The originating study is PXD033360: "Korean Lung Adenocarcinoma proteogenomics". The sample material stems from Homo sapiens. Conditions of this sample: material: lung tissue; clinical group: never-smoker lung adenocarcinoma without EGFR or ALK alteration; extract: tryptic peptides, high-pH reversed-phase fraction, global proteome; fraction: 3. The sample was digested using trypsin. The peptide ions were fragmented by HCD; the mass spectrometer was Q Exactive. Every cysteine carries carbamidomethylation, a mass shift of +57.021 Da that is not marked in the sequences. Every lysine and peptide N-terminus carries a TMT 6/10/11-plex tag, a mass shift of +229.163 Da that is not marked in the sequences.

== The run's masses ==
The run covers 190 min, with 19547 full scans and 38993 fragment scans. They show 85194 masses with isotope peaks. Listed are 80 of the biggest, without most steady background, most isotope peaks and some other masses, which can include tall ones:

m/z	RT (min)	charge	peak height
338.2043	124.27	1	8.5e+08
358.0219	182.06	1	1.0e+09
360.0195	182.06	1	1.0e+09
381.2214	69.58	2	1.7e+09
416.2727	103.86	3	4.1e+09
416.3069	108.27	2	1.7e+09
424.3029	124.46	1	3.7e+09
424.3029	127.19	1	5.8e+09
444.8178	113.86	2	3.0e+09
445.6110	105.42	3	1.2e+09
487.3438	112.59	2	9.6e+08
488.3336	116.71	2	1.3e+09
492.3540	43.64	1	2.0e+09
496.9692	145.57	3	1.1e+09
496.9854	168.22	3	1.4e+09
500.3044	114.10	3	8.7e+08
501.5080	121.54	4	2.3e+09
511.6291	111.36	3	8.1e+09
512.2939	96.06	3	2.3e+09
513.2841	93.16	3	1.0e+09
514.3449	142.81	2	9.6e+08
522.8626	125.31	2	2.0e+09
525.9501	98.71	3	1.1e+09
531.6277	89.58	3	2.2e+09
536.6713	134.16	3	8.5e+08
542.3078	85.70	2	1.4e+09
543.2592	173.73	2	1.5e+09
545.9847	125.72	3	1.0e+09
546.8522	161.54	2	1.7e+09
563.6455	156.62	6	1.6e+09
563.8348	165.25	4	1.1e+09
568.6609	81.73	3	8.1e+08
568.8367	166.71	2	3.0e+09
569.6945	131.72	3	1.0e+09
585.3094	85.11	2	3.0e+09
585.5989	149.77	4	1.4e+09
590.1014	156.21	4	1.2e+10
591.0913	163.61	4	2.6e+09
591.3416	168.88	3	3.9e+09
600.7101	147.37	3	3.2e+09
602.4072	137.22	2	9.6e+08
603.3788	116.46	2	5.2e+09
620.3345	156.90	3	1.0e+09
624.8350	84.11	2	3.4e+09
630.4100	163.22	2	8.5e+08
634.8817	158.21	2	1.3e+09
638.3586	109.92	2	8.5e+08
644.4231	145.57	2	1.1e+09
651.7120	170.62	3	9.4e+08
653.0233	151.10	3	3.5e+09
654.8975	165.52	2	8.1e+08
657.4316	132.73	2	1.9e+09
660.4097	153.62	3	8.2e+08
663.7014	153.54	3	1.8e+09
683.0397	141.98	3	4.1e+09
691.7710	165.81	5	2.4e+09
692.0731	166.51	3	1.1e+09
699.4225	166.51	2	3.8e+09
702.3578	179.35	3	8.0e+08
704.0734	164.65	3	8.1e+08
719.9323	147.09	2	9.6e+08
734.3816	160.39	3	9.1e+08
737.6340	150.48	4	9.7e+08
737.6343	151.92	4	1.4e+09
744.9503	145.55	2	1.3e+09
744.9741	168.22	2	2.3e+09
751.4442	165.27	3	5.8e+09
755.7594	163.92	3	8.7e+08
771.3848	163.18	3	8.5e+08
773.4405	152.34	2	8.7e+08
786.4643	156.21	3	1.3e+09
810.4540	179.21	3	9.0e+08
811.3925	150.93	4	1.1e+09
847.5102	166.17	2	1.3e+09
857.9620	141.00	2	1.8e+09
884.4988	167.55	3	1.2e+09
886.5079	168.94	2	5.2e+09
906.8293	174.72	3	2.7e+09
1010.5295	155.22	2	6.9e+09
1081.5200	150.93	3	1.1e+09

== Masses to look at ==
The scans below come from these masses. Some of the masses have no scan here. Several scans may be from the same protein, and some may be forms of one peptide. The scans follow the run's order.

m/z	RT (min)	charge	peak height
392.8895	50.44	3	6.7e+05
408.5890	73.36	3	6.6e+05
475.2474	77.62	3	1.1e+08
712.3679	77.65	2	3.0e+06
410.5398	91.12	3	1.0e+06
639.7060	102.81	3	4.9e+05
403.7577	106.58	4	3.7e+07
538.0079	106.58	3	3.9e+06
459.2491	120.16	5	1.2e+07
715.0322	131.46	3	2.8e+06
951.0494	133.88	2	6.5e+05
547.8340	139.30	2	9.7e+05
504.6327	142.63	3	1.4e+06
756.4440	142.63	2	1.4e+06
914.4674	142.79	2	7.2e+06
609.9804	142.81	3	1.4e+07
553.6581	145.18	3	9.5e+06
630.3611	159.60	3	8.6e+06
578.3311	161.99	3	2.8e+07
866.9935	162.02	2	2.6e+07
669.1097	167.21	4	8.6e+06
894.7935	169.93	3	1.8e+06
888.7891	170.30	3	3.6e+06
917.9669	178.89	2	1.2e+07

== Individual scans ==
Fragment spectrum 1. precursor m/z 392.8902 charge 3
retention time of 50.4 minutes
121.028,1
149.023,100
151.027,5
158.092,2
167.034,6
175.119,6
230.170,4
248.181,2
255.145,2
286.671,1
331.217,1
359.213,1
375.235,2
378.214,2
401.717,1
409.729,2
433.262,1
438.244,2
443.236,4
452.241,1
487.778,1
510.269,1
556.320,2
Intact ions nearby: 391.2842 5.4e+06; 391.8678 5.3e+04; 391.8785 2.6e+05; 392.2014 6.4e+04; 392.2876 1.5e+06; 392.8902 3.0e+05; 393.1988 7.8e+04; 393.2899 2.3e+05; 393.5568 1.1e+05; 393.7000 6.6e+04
Best match: EGRTETVR (highly likely)
Protein: Carnitine O-palmitoyltransferase 1, liver isoform (CPT1A, P50416) (or a close relative)
Annotation: y1-NH3 at 158.09; y1 at 175.12; tag ion at 230.17; b3(2+) at 286.67; a1 at 331.22; b1 at 359.21; y3 at 375.24; b5(2+) at 401.72; y7(2+) at 409.73; b6-H2O(2+) at 443.24; b6(2+) at 452.24

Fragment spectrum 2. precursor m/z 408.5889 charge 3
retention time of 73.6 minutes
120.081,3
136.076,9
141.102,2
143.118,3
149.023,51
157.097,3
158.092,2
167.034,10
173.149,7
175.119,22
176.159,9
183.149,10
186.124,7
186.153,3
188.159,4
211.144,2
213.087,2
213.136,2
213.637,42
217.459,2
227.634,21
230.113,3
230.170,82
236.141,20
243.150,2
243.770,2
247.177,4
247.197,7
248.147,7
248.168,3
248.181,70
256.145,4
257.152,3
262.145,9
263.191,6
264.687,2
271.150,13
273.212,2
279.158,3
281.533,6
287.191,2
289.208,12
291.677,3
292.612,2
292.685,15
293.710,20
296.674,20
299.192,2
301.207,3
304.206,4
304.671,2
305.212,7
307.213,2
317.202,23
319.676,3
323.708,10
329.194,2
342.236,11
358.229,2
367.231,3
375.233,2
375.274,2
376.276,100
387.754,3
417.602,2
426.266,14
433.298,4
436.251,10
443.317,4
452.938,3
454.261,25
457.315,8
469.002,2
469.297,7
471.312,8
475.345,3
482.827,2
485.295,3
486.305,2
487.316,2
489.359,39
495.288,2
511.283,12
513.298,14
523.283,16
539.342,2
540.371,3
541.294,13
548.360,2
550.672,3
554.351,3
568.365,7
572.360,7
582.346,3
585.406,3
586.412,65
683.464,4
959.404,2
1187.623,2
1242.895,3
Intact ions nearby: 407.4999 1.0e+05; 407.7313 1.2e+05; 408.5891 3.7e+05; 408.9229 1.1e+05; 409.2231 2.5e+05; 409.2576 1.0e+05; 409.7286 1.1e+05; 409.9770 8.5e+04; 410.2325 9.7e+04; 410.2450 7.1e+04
Best match: SHSPPLK (almost certain)
Protein: Exopolyphosphatase PRUNE1 (PRUNE1, Q86TP1)
Annotation: internal PL-CO at 183.15; internal PL at 211.14; b2(2+) at 227.63; tag ion at 230.17; b3-H2O(2+) at 262.15; b3(2+) at 271.15; a1 at 289.21; y3(2+) at 293.71; b1 at 317.20; b4(2+) at 319.68; y4(2+) at 342.24; y1 at 376.28; a2 at 426.27; b2-H2O at 436.25; b2 at 454.26; y2 at 489.36; a3 at 513.30; b3-H2O at 523.28; b3 at 541.29; y3 at 586.41; y4 at 683.46

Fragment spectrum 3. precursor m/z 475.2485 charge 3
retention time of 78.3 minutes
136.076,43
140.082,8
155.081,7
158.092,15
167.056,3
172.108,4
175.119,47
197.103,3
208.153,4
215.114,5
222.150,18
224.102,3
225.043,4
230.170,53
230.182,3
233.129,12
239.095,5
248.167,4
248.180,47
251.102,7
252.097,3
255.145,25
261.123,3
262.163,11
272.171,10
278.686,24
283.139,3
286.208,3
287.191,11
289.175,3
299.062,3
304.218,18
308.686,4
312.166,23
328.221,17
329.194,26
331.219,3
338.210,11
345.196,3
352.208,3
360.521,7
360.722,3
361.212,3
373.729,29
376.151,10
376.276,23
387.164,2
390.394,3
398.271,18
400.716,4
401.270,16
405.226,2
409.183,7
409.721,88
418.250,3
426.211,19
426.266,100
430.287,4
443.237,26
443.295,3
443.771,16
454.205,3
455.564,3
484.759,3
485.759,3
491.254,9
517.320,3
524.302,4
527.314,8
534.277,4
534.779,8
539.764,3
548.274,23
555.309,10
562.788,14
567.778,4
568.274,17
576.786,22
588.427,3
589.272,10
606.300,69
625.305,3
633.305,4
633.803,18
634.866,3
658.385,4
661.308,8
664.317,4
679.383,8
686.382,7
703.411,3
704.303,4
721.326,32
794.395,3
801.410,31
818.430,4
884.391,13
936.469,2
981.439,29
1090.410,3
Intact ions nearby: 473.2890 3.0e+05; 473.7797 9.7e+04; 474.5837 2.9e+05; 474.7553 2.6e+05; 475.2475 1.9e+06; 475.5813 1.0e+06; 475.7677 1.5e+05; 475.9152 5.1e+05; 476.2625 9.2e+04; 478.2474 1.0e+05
Best match: GRPYDYNGPR (almost certain)
Protein: Protein disulfide-isomerase A4 (PDIA4, P13667)
Annotation: imm Y at 136.08; internal GP at 155.08; y1-NH3 at 158.09; y1 at 175.12; b2(2+) at 222.15; tag ion at 230.17; internal PY-CO at 233.13; y2-NH3 at 255.15; internal PY at 261.12; b3-NH3(2+) at 262.16; y2 at 272.17; b1 at 287.19; y3-NH3 at 312.17; y3 at 329.19; b4(2+) at 352.21; internal PYD at 376.15; b5-H2O(2+) at 400.72; b5(2+) at 409.72; y4-NH3 at 426.21; b2-NH3 at 426.27; y4 at 443.24; b2 at 443.30; b6(2+) at 491.25; b7-NH3(2+) at 539.76; b7(2+) at 548.27; b8-H2O(2+) at 567.78; b8-NH3(2+) at 568.27; b8(2+) at 576.79; y5-NH3 at 589.27; y5 at 606.30; b9(2+) at 625.31; b4-NH3 at 686.38; b4 at 703.41; y6-NH3 at 704.30; y6 at 721.33; b5-NH3 at 801.41; b5 at 818.43; y7 at 884.39; y8 at 981.44

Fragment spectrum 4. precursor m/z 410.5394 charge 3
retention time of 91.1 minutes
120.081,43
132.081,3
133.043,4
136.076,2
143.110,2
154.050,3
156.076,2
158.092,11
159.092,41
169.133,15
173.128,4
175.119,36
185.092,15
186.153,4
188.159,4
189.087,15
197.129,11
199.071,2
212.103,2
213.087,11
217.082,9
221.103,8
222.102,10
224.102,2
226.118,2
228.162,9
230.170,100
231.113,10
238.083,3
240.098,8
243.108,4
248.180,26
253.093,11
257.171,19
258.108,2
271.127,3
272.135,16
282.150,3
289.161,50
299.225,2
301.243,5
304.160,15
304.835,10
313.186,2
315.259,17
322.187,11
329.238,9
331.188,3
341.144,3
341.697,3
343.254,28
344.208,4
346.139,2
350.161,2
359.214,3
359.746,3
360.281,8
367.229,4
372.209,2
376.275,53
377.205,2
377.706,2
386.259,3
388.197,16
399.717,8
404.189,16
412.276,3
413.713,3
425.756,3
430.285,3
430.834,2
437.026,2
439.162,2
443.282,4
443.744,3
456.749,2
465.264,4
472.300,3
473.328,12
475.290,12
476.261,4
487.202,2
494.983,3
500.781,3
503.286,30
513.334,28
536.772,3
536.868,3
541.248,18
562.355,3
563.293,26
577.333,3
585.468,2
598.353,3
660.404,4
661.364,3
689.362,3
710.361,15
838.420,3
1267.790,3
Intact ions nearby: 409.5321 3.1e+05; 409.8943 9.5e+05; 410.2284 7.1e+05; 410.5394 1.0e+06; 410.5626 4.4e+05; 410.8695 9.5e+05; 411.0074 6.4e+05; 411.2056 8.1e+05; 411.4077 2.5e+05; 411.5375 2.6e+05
Best match: ICWHDNR (almost certain)
Protein: Protein FAN (NSMAF, Q92636)
Annotation: imm C(cam) at 133.04; y1-NH3 at 158.09; imm W at 159.09; y1 at 175.12; tag ion at 230.17; y4(2+) at 271.13; y2-NH3 at 272.14; y2 at 289.16; a1 at 315.26; b1 at 343.25; y3 at 404.19; b4(2+) at 413.71; a2 at 475.29; b2 at 503.29; y4 at 541.25; a3 at 661.36; b3 at 689.36

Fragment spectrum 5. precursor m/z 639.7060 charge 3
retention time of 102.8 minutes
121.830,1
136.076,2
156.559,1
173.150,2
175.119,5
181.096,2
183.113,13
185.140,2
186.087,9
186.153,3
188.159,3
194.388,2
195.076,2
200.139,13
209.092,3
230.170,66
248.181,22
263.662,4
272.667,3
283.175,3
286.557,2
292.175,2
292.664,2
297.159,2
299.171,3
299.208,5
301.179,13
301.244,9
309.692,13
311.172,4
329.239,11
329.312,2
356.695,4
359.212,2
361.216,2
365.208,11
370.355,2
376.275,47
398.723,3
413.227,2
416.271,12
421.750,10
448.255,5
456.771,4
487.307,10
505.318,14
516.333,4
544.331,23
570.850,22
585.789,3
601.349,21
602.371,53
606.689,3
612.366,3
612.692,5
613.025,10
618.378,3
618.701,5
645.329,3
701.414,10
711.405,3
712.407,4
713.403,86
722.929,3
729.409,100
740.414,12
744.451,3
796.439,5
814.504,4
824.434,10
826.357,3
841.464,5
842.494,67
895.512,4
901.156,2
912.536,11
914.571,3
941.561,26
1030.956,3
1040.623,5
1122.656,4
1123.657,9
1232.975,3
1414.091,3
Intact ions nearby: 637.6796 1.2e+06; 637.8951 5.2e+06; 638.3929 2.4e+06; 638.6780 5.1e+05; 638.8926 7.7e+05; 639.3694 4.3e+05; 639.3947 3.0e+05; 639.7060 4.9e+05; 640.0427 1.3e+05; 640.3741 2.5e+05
Best match: VSQGQLVVM[Oxidation]QPEK (highly likely)
Protein: Protein disulfide-isomerase A4 (PDIA4, P13667)
Annotation: internal QG at 186.09; tag ion at 230.17; internal GQL at 299.17; a1 at 301.24; b1 at 329.24; y1 at 376.28; b2 at 416.27; y2-H2O at 487.31; y2 at 505.32; a3 at 516.33; b3 at 544.33; b4 at 601.35; y3 at 602.37; a5 at 701.41; b5-H2O at 711.41; y4-NH3 at 713.40; b5 at 729.41; b6 at 842.49; y6-CH4SO at 912.54; b7 at 941.56; b8 at 1040.62

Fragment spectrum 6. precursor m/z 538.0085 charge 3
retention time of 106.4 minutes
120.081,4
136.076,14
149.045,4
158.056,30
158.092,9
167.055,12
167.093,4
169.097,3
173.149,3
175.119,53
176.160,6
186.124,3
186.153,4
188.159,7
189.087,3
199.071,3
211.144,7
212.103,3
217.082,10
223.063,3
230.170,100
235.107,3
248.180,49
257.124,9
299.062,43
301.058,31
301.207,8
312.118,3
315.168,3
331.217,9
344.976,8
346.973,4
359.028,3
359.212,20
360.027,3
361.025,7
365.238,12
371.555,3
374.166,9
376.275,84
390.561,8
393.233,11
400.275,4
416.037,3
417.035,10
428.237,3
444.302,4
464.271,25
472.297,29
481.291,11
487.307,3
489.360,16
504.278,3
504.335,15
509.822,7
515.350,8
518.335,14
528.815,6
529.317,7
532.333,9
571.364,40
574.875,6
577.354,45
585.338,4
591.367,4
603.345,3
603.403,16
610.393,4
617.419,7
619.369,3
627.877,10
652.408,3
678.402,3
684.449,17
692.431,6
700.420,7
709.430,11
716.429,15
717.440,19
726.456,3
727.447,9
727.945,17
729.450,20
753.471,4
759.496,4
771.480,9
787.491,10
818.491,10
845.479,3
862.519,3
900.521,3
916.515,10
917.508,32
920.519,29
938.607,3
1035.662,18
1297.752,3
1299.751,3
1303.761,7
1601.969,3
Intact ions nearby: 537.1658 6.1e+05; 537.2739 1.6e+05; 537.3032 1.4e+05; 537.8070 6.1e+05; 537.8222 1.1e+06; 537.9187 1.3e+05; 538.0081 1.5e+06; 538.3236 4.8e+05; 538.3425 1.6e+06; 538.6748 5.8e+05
Best match: YALPLVGHRK (almost certain)
Protein: Protein disulfide-isomerase A4 (PDIA4, P13667)
Annotation: imm Y at 136.08; tag ion at 230.17; a1 at 365.24; y1 at 376.28; b1 at 393.23; b2 at 464.27; y7-NH3(2+) at 509.82; y2-NH3 at 515.35; y7(2+) at 518.34; parent-NH3(3+) at 532.33; y8(2+) at 574.88; b3 at 577.35; y9(2+) at 610.39; y3-NH3 at 652.41; y4-NH3 at 709.43; y4 at 726.46; a5 at 759.50; b5 at 787.49; y6 at 938.61; y7 at 1035.66
Probable second peptide in the scan: EIVISER, 2+, precursor 537.82. Ions: y1 at 175.12; b2 at 472.30; y4 at 504.28; b3 at 571.36; y5 at 603.35; b4 at 684.45; y6 at 716.43; b5 at 771.48; b6 at 900.52

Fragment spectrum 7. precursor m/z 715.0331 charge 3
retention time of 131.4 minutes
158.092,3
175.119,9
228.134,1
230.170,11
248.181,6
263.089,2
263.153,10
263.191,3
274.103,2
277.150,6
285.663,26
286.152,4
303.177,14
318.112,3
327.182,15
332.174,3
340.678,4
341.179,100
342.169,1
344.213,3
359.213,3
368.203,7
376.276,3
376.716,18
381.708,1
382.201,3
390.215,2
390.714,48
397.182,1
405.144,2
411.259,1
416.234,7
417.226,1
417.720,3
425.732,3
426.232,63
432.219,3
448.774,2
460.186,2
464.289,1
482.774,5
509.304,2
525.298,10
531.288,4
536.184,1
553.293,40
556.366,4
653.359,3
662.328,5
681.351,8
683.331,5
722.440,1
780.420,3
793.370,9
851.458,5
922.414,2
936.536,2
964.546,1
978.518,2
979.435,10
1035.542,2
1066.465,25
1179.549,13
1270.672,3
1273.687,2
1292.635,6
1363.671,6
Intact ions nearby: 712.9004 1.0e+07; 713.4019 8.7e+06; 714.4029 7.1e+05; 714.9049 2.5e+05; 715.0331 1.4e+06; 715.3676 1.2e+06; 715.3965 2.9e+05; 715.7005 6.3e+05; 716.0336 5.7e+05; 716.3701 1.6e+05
Best match: EGHQVALLSGEMMVEQR (almost certain)
Protein: ATP-dependent RNA helicase DDX19A (DDX19A, Q9NUU7) (or a close relative)
Annotation: y1-NH3 at 158.09; y1 at 175.12; internal QV at 228.13; tag ion at 230.17; internal MM at 263.09; internal SGE at 274.10; b3(2+) at 277.15; y2-NH3 at 286.15; y2 at 303.18; internal GEM at 318.11; b4-H2O(2+) at 332.17; b4(2+) at 341.18; b1 at 359.21; b5-H2O(2+) at 381.71; b5-NH3(2+) at 382.20; b5(2+) at 390.71; internal SGEM at 405.14; b2 at 416.23; b6-H2O(2+) at 417.23; b6-NH3(2+) at 417.72; b6(2+) at 426.23; y3 at 432.22; b7(2+) at 482.77; a3 at 525.30; y4 at 531.29; b3 at 553.29; a4 at 653.36; y5 at 662.33; b4 at 681.35; b5 at 780.42; y6 at 793.37; b6 at 851.46; y7 at 922.41; b7 at 964.55; y8 at 979.44; y9 at 1066.47; y10 at 1179.55; y11 at 1292.64; y12 at 1363.67

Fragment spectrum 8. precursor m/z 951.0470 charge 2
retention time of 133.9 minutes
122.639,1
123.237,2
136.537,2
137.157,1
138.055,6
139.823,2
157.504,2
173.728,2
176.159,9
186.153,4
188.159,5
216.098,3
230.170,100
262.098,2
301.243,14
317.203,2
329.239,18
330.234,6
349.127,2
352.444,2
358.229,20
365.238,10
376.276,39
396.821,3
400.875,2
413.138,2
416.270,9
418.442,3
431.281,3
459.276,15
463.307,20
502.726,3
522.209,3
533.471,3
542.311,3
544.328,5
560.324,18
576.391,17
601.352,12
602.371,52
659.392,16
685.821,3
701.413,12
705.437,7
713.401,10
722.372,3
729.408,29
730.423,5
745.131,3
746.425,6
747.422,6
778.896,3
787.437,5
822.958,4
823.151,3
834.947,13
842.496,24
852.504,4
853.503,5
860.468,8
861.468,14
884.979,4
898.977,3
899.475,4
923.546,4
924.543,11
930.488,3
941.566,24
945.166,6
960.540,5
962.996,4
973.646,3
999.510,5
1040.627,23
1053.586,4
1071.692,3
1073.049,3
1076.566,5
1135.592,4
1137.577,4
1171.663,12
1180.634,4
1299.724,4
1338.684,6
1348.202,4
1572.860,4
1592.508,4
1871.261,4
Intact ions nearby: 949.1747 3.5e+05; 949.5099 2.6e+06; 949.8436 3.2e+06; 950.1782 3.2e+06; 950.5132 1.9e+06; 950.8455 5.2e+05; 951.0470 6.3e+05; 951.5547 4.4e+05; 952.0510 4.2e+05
Relative to scan 5, this peptide measures about 16.02 Da lighter. Recurring here: scan 5's b3, b4, b5, b6, b7, b8, y1 and y3.
Best match: VSQGQLVVMQPEK (almost certain)
Protein: Protein disulfide-isomerase A4 (PDIA4, P13667)
Annotation: internal SQ at 216.10; tag ion at 230.17; a1 at 301.24; b1 at 329.24; y1 at 376.28; b2 at 416.27; b3 at 544.33; b4 at 601.35; y3 at 602.37; a5 at 701.41; y4-NH3 at 713.40; b5 at 729.41; y4 at 730.42; b6 at 842.50; y5 at 861.47; b7-H2O at 923.55; b7-NH3 at 924.54; b7 at 941.57; y6 at 960.54; b8 at 1040.63; b9 at 1171.66; b10 at 1299.72; y12 at 1572.86

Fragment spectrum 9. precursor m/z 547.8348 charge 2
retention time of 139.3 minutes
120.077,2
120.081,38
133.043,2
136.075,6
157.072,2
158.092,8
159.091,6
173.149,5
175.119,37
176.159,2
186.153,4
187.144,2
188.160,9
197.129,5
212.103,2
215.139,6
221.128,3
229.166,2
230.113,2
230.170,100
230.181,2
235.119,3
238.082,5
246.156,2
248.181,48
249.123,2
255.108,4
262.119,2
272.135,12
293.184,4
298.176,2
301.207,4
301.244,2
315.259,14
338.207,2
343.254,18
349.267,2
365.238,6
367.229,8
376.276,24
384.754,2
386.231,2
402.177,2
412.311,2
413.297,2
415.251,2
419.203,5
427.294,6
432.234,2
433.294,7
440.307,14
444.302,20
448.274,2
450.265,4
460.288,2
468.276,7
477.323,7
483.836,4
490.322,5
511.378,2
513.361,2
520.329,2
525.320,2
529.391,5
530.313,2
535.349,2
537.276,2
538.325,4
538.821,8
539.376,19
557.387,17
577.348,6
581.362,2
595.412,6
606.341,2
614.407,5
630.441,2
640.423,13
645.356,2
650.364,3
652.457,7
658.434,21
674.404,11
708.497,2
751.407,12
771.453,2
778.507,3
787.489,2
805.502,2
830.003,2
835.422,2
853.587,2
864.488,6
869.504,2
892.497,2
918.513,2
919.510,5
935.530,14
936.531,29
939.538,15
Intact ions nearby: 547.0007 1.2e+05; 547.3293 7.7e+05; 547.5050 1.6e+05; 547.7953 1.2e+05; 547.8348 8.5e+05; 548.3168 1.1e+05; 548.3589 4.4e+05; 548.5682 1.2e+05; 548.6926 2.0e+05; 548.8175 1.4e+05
Best match: not identified

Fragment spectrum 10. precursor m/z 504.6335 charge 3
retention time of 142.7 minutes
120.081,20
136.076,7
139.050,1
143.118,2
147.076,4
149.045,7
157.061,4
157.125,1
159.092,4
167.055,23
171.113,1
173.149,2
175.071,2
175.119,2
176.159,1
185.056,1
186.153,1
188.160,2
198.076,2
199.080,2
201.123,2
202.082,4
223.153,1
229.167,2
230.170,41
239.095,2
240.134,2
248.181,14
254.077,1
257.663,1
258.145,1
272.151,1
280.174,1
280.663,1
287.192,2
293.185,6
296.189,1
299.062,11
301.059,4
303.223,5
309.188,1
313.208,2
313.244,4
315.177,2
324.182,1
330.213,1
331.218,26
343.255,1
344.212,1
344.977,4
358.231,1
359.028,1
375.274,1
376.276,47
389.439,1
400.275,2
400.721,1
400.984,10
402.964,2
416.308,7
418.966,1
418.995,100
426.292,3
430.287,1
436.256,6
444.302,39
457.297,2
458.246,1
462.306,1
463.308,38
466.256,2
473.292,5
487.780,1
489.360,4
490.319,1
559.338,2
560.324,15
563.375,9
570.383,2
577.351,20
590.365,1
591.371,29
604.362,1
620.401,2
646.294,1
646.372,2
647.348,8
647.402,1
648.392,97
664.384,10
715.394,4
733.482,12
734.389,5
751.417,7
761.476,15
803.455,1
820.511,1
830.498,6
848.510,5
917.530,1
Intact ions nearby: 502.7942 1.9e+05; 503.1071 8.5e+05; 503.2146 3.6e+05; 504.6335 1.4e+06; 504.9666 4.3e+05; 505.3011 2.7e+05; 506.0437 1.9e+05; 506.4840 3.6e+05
Best match: TLFGLSSNSK (almost certain)
Protein: Carnitine O-palmitoyltransferase 1, liver isoform (CPT1A, P50416)
Annotation: imm F at 120.08; internal GL-CO at 143.12; internal SS-CO at 147.08; internal SS-H2O at 157.06; internal GL at 171.11; internal SS at 175.07; internal LS at 201.12; internal SN at 202.08; y2-H2O(2+) at 223.15; tag ion at 230.17; internal GLS-H2O at 240.13; internal GLS at 258.15; y3-H2O(2+) at 280.17; y3-NH3(2+) at 280.66; a1 at 303.22; y4-NH3(2+) at 324.18; b1 at 331.22; y1 at 376.28; a2 at 416.31; b2-H2O at 426.29; b2 at 444.30; y2 at 463.31; y3-H2O at 559.34; y3-NH3 at 560.32; a3 at 563.38; y3 at 577.35; b3 at 591.37; a4 at 620.40; y4-H2O at 646.37; b4 at 648.39; y4 at 664.38; a5 at 733.48; y5-NH3 at 734.39; y5 at 751.42; b5 at 761.48; a6 at 820.51; b6-H2O at 830.50; b6 at 848.51; b7-H2O at 917.53

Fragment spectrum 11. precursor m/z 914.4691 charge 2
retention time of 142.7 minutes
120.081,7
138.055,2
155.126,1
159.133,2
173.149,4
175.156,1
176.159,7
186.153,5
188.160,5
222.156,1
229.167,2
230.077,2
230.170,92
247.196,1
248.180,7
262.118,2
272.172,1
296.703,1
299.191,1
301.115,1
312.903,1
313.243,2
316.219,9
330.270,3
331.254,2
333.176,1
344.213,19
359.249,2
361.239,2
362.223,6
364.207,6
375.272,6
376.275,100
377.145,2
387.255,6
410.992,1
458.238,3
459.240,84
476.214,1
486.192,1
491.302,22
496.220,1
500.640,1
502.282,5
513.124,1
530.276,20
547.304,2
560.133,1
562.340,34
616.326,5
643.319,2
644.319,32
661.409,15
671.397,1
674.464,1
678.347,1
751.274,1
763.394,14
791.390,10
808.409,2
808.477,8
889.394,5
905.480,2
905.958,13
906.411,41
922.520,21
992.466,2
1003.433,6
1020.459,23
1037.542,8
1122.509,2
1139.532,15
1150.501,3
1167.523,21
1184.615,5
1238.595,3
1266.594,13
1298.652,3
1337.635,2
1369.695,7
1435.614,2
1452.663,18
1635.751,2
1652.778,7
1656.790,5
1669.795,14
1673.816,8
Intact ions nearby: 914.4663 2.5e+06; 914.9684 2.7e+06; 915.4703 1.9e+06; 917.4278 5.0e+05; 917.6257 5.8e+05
Best match: NDANFDNFVADK (almost certain)
Protein: Protein disulfide-isomerase A4 (PDIA4, P13667)
Annotation: imm F at 120.08; internal DN at 230.08; tag ion at 230.17; internal NF at 262.12; internal DAN at 301.12; a1 at 316.22; b1 at 344.21; y1-NH3 at 359.25; y1 at 376.28; internal NFD at 377.15; b2 at 459.24; internal DNFV at 476.21; y2 at 491.30; a3 at 502.28; b3 at 530.28; y3 at 562.34; a4 at 616.33; b4 at 644.32; y4 at 661.41; a5 at 763.39; b5 at 791.39; y5 at 808.48; b6-NH3 at 889.39; parent-NH3(2+) at 905.96; b6 at 906.41; y6 at 922.52; a7 at 992.47; b7-NH3 at 1003.43; b7 at 1020.46; y7 at 1037.54; a8 at 1139.53; b8-NH3 at 1150.50; b8 at 1167.52; y8 at 1184.62; a9 at 1238.60; b9 at 1266.59; y9 at 1298.65; b10 at 1337.64; y10 at 1369.70; b11 at 1452.66

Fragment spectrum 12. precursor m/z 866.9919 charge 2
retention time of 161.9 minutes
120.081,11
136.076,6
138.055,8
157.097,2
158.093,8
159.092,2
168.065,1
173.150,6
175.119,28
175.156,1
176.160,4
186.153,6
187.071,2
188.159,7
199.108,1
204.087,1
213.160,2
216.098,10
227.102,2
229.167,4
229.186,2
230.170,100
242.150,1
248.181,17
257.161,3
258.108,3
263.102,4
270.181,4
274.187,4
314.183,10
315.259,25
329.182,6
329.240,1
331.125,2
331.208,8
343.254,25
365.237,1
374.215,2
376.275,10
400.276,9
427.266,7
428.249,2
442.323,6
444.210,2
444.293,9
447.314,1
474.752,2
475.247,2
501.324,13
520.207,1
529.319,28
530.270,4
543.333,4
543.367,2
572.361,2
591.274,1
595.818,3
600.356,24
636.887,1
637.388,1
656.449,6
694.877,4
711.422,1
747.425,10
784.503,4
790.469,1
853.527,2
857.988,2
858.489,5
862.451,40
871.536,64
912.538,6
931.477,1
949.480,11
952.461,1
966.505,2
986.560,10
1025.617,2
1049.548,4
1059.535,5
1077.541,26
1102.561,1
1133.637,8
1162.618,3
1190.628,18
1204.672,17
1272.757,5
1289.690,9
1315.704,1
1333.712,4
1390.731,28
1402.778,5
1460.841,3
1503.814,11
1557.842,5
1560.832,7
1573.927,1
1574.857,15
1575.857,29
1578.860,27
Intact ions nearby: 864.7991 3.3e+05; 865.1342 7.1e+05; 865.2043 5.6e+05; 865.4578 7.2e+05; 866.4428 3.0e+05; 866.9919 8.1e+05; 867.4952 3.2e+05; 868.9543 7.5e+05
Best match: LGEAFDSQLVIGVR (almost certain)
Protein: Cullin-5 (CUL5, Q93034)
Annotation: imm F at 120.08; internal GV at 157.10; y1-NH3 at 158.09; y1 at 175.12; internal GE at 187.07; internal LV at 213.16; internal SQ at 216.10; tag ion at 230.17; internal QL at 242.15; y2-NH3 at 257.16; internal GEA at 258.11; internal FD at 263.10; internal VIG at 270.18; y2 at 274.19; y3-NH3 at 314.18; a1 at 315.26; internal SQL at 329.18; internal DSQ at 331.13; y3 at 331.21; b1 at 343.25; b2 at 400.28; y4-NH3 at 427.27; internal SQLV at 428.25; internal DSQL at 444.21; y4 at 444.29; a3 at 501.32; b3 at 529.32; y5 at 543.37; a4 at 572.36; b4 at 600.36; y6 at 656.45; b5 at 747.43; y7 at 784.50; y8-H2O at 853.53; parent-H2O(2+) at 857.99; b6 at 862.45; y8 at 871.54; b7-H2O at 931.48; b7 at 949.48; y9 at 986.56; a8 at 1049.55; b8-H2O at 1059.54; b8 at 1077.54; y10 at 1133.64; b9 at 1190.63; y11 at 1204.67; b10 at 1289.69; y12-H2O at 1315.70; y12 at 1333.71; y13 at 1390.73; b11 at 1402.78

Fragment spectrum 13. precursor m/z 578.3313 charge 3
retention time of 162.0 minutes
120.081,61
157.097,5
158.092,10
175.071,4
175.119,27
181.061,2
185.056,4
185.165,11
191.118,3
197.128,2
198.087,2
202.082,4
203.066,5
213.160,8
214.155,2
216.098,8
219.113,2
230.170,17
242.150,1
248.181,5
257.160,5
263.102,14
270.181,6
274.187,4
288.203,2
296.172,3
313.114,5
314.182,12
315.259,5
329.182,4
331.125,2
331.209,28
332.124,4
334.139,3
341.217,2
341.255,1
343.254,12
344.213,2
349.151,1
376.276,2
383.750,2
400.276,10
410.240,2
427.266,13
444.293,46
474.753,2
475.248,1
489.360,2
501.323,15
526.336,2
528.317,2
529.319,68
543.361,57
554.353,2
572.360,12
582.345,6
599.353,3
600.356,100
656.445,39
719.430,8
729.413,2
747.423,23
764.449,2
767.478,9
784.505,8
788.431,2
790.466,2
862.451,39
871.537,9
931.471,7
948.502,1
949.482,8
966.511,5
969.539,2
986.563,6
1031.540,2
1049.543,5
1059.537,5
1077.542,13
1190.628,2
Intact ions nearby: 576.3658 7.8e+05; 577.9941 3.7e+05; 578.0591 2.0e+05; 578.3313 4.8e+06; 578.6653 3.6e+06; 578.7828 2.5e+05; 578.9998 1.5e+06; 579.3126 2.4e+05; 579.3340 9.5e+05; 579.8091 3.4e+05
Same neutral mass as scan 12, at another charge and at about the same time. Recurring here: that scan's y2, y3, y4, y5, y6, y7, y8 and y9.
Best match: LGEAFDSQLVIGVR (almost certain)
Protein: Cullin-5 (CUL5, Q93034)
Annotation: imm F at 120.08; internal GV at 157.10; y1-NH3 at 158.09; internal DS-CO at 175.07; y1 at 175.12; internal DS-H2O at 185.06; internal LV-CO at 185.17; internal AF-CO at 191.12; internal SQ-H2O at 198.09; internal DS at 203.07; internal LV at 213.16; internal QL-CO at 214.16; internal SQ at 216.10; internal AF at 219.11; tag ion at 230.17; internal QL at 242.15; y2-NH3 at 257.16; internal FD at 263.10; internal VIG at 270.18; y2 at 274.19; internal DSQ-H2O at 313.11; y3-NH3 at 314.18; a1 at 315.26; internal SQL at 329.18; internal DSQ at 331.13; y3 at 331.21; internal AFD at 334.14; internal QLV at 341.22; b1 at 343.25; b2 at 400.28; y4-NH3 at 427.27; y4 at 444.29; a3 at 501.32; y5-NH3 at 526.34; b3 at 529.32; y5 at 543.36; a4 at 572.36; b4-H2O at 582.35; b4 at 600.36; y6 at 656.45; a5 at 719.43; b5-H2O at 729.41; b5 at 747.42; y7-NH3 at 767.48; y7 at 784.51; b6 at 862.45; y8 at 871.54; b7-H2O at 931.47; b7 at 949.48; y9-NH3 at 969.54; y9 at 986.56; a8 at 1049.54; b8-H2O at 1059.54; b8 at 1077.54; b9 at 1190.63

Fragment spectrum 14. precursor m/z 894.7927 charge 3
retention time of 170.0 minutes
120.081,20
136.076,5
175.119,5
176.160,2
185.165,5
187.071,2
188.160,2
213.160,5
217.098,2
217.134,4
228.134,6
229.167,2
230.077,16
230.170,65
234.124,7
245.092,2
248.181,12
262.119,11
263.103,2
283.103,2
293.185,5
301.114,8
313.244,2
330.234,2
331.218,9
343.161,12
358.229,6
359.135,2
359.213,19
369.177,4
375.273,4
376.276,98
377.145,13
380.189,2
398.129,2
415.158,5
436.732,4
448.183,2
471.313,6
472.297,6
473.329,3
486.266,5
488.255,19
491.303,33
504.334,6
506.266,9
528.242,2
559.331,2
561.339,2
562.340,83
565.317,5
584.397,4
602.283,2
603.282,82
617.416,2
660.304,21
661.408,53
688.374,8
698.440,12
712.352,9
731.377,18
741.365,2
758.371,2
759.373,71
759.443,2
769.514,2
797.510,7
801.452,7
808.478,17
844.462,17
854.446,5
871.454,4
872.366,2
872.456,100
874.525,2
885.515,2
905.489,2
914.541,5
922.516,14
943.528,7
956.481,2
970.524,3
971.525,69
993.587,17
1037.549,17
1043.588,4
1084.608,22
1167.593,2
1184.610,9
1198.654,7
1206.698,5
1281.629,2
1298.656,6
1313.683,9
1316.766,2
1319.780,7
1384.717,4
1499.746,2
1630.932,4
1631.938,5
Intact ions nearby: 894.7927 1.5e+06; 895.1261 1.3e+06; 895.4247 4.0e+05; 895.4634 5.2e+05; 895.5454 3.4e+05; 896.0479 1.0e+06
Against scan 11, the neutral mass is about 854.43 Da heavier. The peaks in common include scan 11's y2, y3, y4, y5, y6, y7, y8 and y9. Moved by the same mass: scan 11's b1 to 1198.65 (b9 here), b2 to 1313.68 (b10 here), b3 to 1384.72 (b11 here).
Best match: EEN[Deamidated]GVLVLNDANFDNFVADK (almost certain)
Protein: Protein disulfide-isomerase A4 (PDIA4, P13667)
Annotation: imm F at 120.08; internal VL-CO at 185.17; internal DA at 187.07; internal VL at 213.16; internal LN at 228.13; internal ND at 230.08; tag ion at 230.17; internal NF-CO at 234.12; internal NF at 262.12; internal FD at 263.10; internal NDA at 301.11; a1 at 331.22; internal LND at 343.16; b1 at 359.21; y1 at 376.28; internal NFD at 377.15; internal NDAN at 415.16; internal DANF at 448.18; b2 at 488.26; y2 at 491.30; y3 at 562.34; b3 at 603.28; b4 at 660.30; y4 at 661.41; a5 at 731.38; b5-H2O at 741.37; b5 at 759.37; y5 at 808.48; a6 at 844.46; b6-H2O at 854.45; b6 at 872.46; y6-NH3 at 905.49; y6 at 922.52; a7 at 943.53; b7 at 971.53; y7 at 1037.55; b8 at 1084.61; y8-NH3 at 1167.59; y8 at 1184.61; b9 at 1198.65; y9-NH3 at 1281.63; y9 at 1298.66; b10 at 1313.68; b11 at 1384.72

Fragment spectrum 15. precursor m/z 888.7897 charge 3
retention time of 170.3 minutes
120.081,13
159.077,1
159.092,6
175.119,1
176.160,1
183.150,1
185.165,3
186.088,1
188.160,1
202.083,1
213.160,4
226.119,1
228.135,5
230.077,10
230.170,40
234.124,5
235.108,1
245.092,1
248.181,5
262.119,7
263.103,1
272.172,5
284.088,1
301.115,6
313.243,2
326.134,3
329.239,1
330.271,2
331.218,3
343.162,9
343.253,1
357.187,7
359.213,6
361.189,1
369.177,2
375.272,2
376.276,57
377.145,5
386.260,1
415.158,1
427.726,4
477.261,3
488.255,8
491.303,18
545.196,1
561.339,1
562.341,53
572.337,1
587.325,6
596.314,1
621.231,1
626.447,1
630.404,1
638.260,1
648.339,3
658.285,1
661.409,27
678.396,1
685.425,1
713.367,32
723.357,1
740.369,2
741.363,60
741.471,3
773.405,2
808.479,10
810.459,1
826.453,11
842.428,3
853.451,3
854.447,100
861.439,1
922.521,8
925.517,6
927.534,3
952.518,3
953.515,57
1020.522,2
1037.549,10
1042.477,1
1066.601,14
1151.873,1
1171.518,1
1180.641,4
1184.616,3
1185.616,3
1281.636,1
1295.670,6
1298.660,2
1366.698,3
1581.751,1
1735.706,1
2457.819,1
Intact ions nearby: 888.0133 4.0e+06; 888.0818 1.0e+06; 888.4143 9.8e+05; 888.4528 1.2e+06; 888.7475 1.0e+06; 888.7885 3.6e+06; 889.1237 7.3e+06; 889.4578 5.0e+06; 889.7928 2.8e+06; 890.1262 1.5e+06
Against scan 14, the neutral mass is about 18.01 Da lighter. The peaks in common include that scan's y2, y3, y4, y5, y6, y7, y8 and y9. Moved by the same mass: scan 14's b5 to 741.36, b6 to 854.45, b7 to 953.52, b8 to 1066.60, b9 to 1180.64.
Best match: EEN[Ammonia-loss]GVLVLNDANFDNFVADK (more likely than not)
Protein: Protein disulfide-isomerase A4 (PDIA4, P13667), if the peptide is right
Annotation: imm F at 120.08; internal VL-CO at 185.17; internal AN at 186.09; internal ND-CO at 202.08; internal VL at 213.16; internal LN at 228.14; internal ND at 230.08; tag ion at 230.17; internal NF-CO at 234.12; internal FD-CO at 235.11; internal NF at 262.12; internal FD at 263.10; internal EN[Ammonia-loss]G at 284.09; internal NDA at 301.12; a1 at 331.22; internal LND at 343.16; b1 at 359.21; internal NFV at 361.19; y1 at 376.28; internal NFD at 377.15; internal NDAN at 415.16; b2 at 488.26; y2 at 491.30; y3 at 562.34; y4 at 661.41; a5 at 713.37; b5-H2O at 723.36; b5 at 741.36; y5 at 808.48; a6 at 826.45; b6 at 854.45; y6 at 922.52; a7 at 925.52; b7 at 953.52; y7-NH3 at 1020.52; y7 at 1037.55; b8 at 1066.60; b9 at 1180.64; y8 at 1184.62; y8 isotope at 1185.62; y9-NH3 at 1281.64; b10 at 1295.67; y9 at 1298.66; b11 at 1366.70; y12-NH3 at 1581.75

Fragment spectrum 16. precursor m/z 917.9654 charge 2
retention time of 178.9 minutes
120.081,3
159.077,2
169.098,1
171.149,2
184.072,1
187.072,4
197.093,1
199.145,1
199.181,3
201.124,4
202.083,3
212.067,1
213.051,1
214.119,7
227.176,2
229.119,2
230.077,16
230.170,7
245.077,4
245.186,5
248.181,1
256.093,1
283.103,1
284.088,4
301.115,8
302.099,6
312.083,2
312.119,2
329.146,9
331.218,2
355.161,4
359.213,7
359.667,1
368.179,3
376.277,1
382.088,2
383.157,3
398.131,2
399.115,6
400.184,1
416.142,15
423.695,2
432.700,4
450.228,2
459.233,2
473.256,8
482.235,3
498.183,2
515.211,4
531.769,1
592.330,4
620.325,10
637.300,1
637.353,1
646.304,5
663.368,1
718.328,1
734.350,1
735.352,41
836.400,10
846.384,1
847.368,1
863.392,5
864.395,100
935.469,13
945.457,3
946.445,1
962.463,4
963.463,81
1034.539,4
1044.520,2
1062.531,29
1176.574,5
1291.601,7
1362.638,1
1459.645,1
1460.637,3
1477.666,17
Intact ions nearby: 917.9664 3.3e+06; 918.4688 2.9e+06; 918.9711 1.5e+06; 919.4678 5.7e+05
Best match: ENFDEVVNDADIIL (almost certain)
Protein: Protein disulfide-isomerase A4 (PDIA4, P13667)
Annotation: imm F at 120.08; internal DA-CO at 159.08; internal VV-CO at 171.15; internal DA at 187.07; internal VV at 199.15; internal EV-CO at 201.12; internal ND-CO at 202.08; internal VN at 214.12; y2-H2O at 227.18; internal EV at 229.12; internal ND at 230.08; tag ion at 230.17; internal DE at 245.08; y2 at 245.19; internal NDA at 301.12; internal DAD at 302.10; internal VND at 329.15; a1 at 331.22; b1 at 359.21; internal VNDA at 400.18; internal NDAD at 416.14; b2 at 473.26; a3 at 592.33; b3 at 620.33; b4-NH3 at 718.33; b4 at 735.35; a5 at 836.40; b5-H2O at 846.38; b5-NH3 at 847.37; b5 at 864.40; a6 at 935.47; b6-H2O at 945.46; b6-NH3 at 946.45; b6 at 963.46; a7 at 1034.54; b7-H2O at 1044.52; b7 at 1062.53; b8 at 1176.57; b9 at 1291.60; b10 at 1362.64; b11-H2O at 1459.65; b11-NH3 at 1460.64; b11 at 1477.67

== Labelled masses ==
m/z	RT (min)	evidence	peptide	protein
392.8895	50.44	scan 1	EGRTETVR	CPT1A (or a close relative)
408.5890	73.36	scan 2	SHSPPLK	PRUNE1
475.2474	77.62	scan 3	GRPYDYNGPR	PDIA4
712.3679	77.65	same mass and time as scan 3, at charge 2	GRPYDYNGPR	PDIA4
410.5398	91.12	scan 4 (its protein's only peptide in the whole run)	ICWHDNR	NSMAF (rests on one peptide)
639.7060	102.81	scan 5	VSQGQLVVM[Oxidation]QPEK	PDIA4
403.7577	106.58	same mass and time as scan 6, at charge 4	YALPLVGHRK	PDIA4
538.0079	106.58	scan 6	YALPLVGHRK	PDIA4
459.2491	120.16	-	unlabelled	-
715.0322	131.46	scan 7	EGHQVALLSGEMMVEQR	DDX19A (or a close relative)
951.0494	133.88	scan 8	VSQGQLVVMQPEK	PDIA4
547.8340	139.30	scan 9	unlabelled	-
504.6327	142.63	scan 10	TLFGLSSNSK	CPT1A
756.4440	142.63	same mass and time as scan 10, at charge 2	TLFGLSSNSK	CPT1A
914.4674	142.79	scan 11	NDANFDNFVADK	PDIA4
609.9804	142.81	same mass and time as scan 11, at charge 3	NDANFDNFVADK	PDIA4
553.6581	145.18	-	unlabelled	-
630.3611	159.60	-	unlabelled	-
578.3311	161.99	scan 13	LGEAFDSQLVIGVR	CUL5
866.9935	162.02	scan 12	LGEAFDSQLVIGVR	CUL5
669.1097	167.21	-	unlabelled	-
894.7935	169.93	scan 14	EEN[Deamidated]GVLVLNDANFDNFVADK	PDIA4
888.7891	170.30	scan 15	EEN[Ammonia-loss]GVLVLNDANFDNFVADK (uncertain)	PDIA4, if the peptide is right
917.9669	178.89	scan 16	ENFDEVVNDADIIL	PDIA4

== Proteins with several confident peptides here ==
- Scans 1 and 10: 2 peptides of Carnitine O-palmitoyltransferase 1, liver isoform (CPT1A, P50416). These scans cover residues 599-606 and 763-772 of its 773 residues. 1 of the peptides could also come from a close relative.
- Scans 3, 5, 6, 8, 11, 14 and 16: 6 peptides of Protein disulfide-isomerase A4 (PDIA4, P13667). These scans cover residues 60-79, 185-198, 261-270, 350-362 and 392-401 of its 645 residues. Scan 15 may belong here too.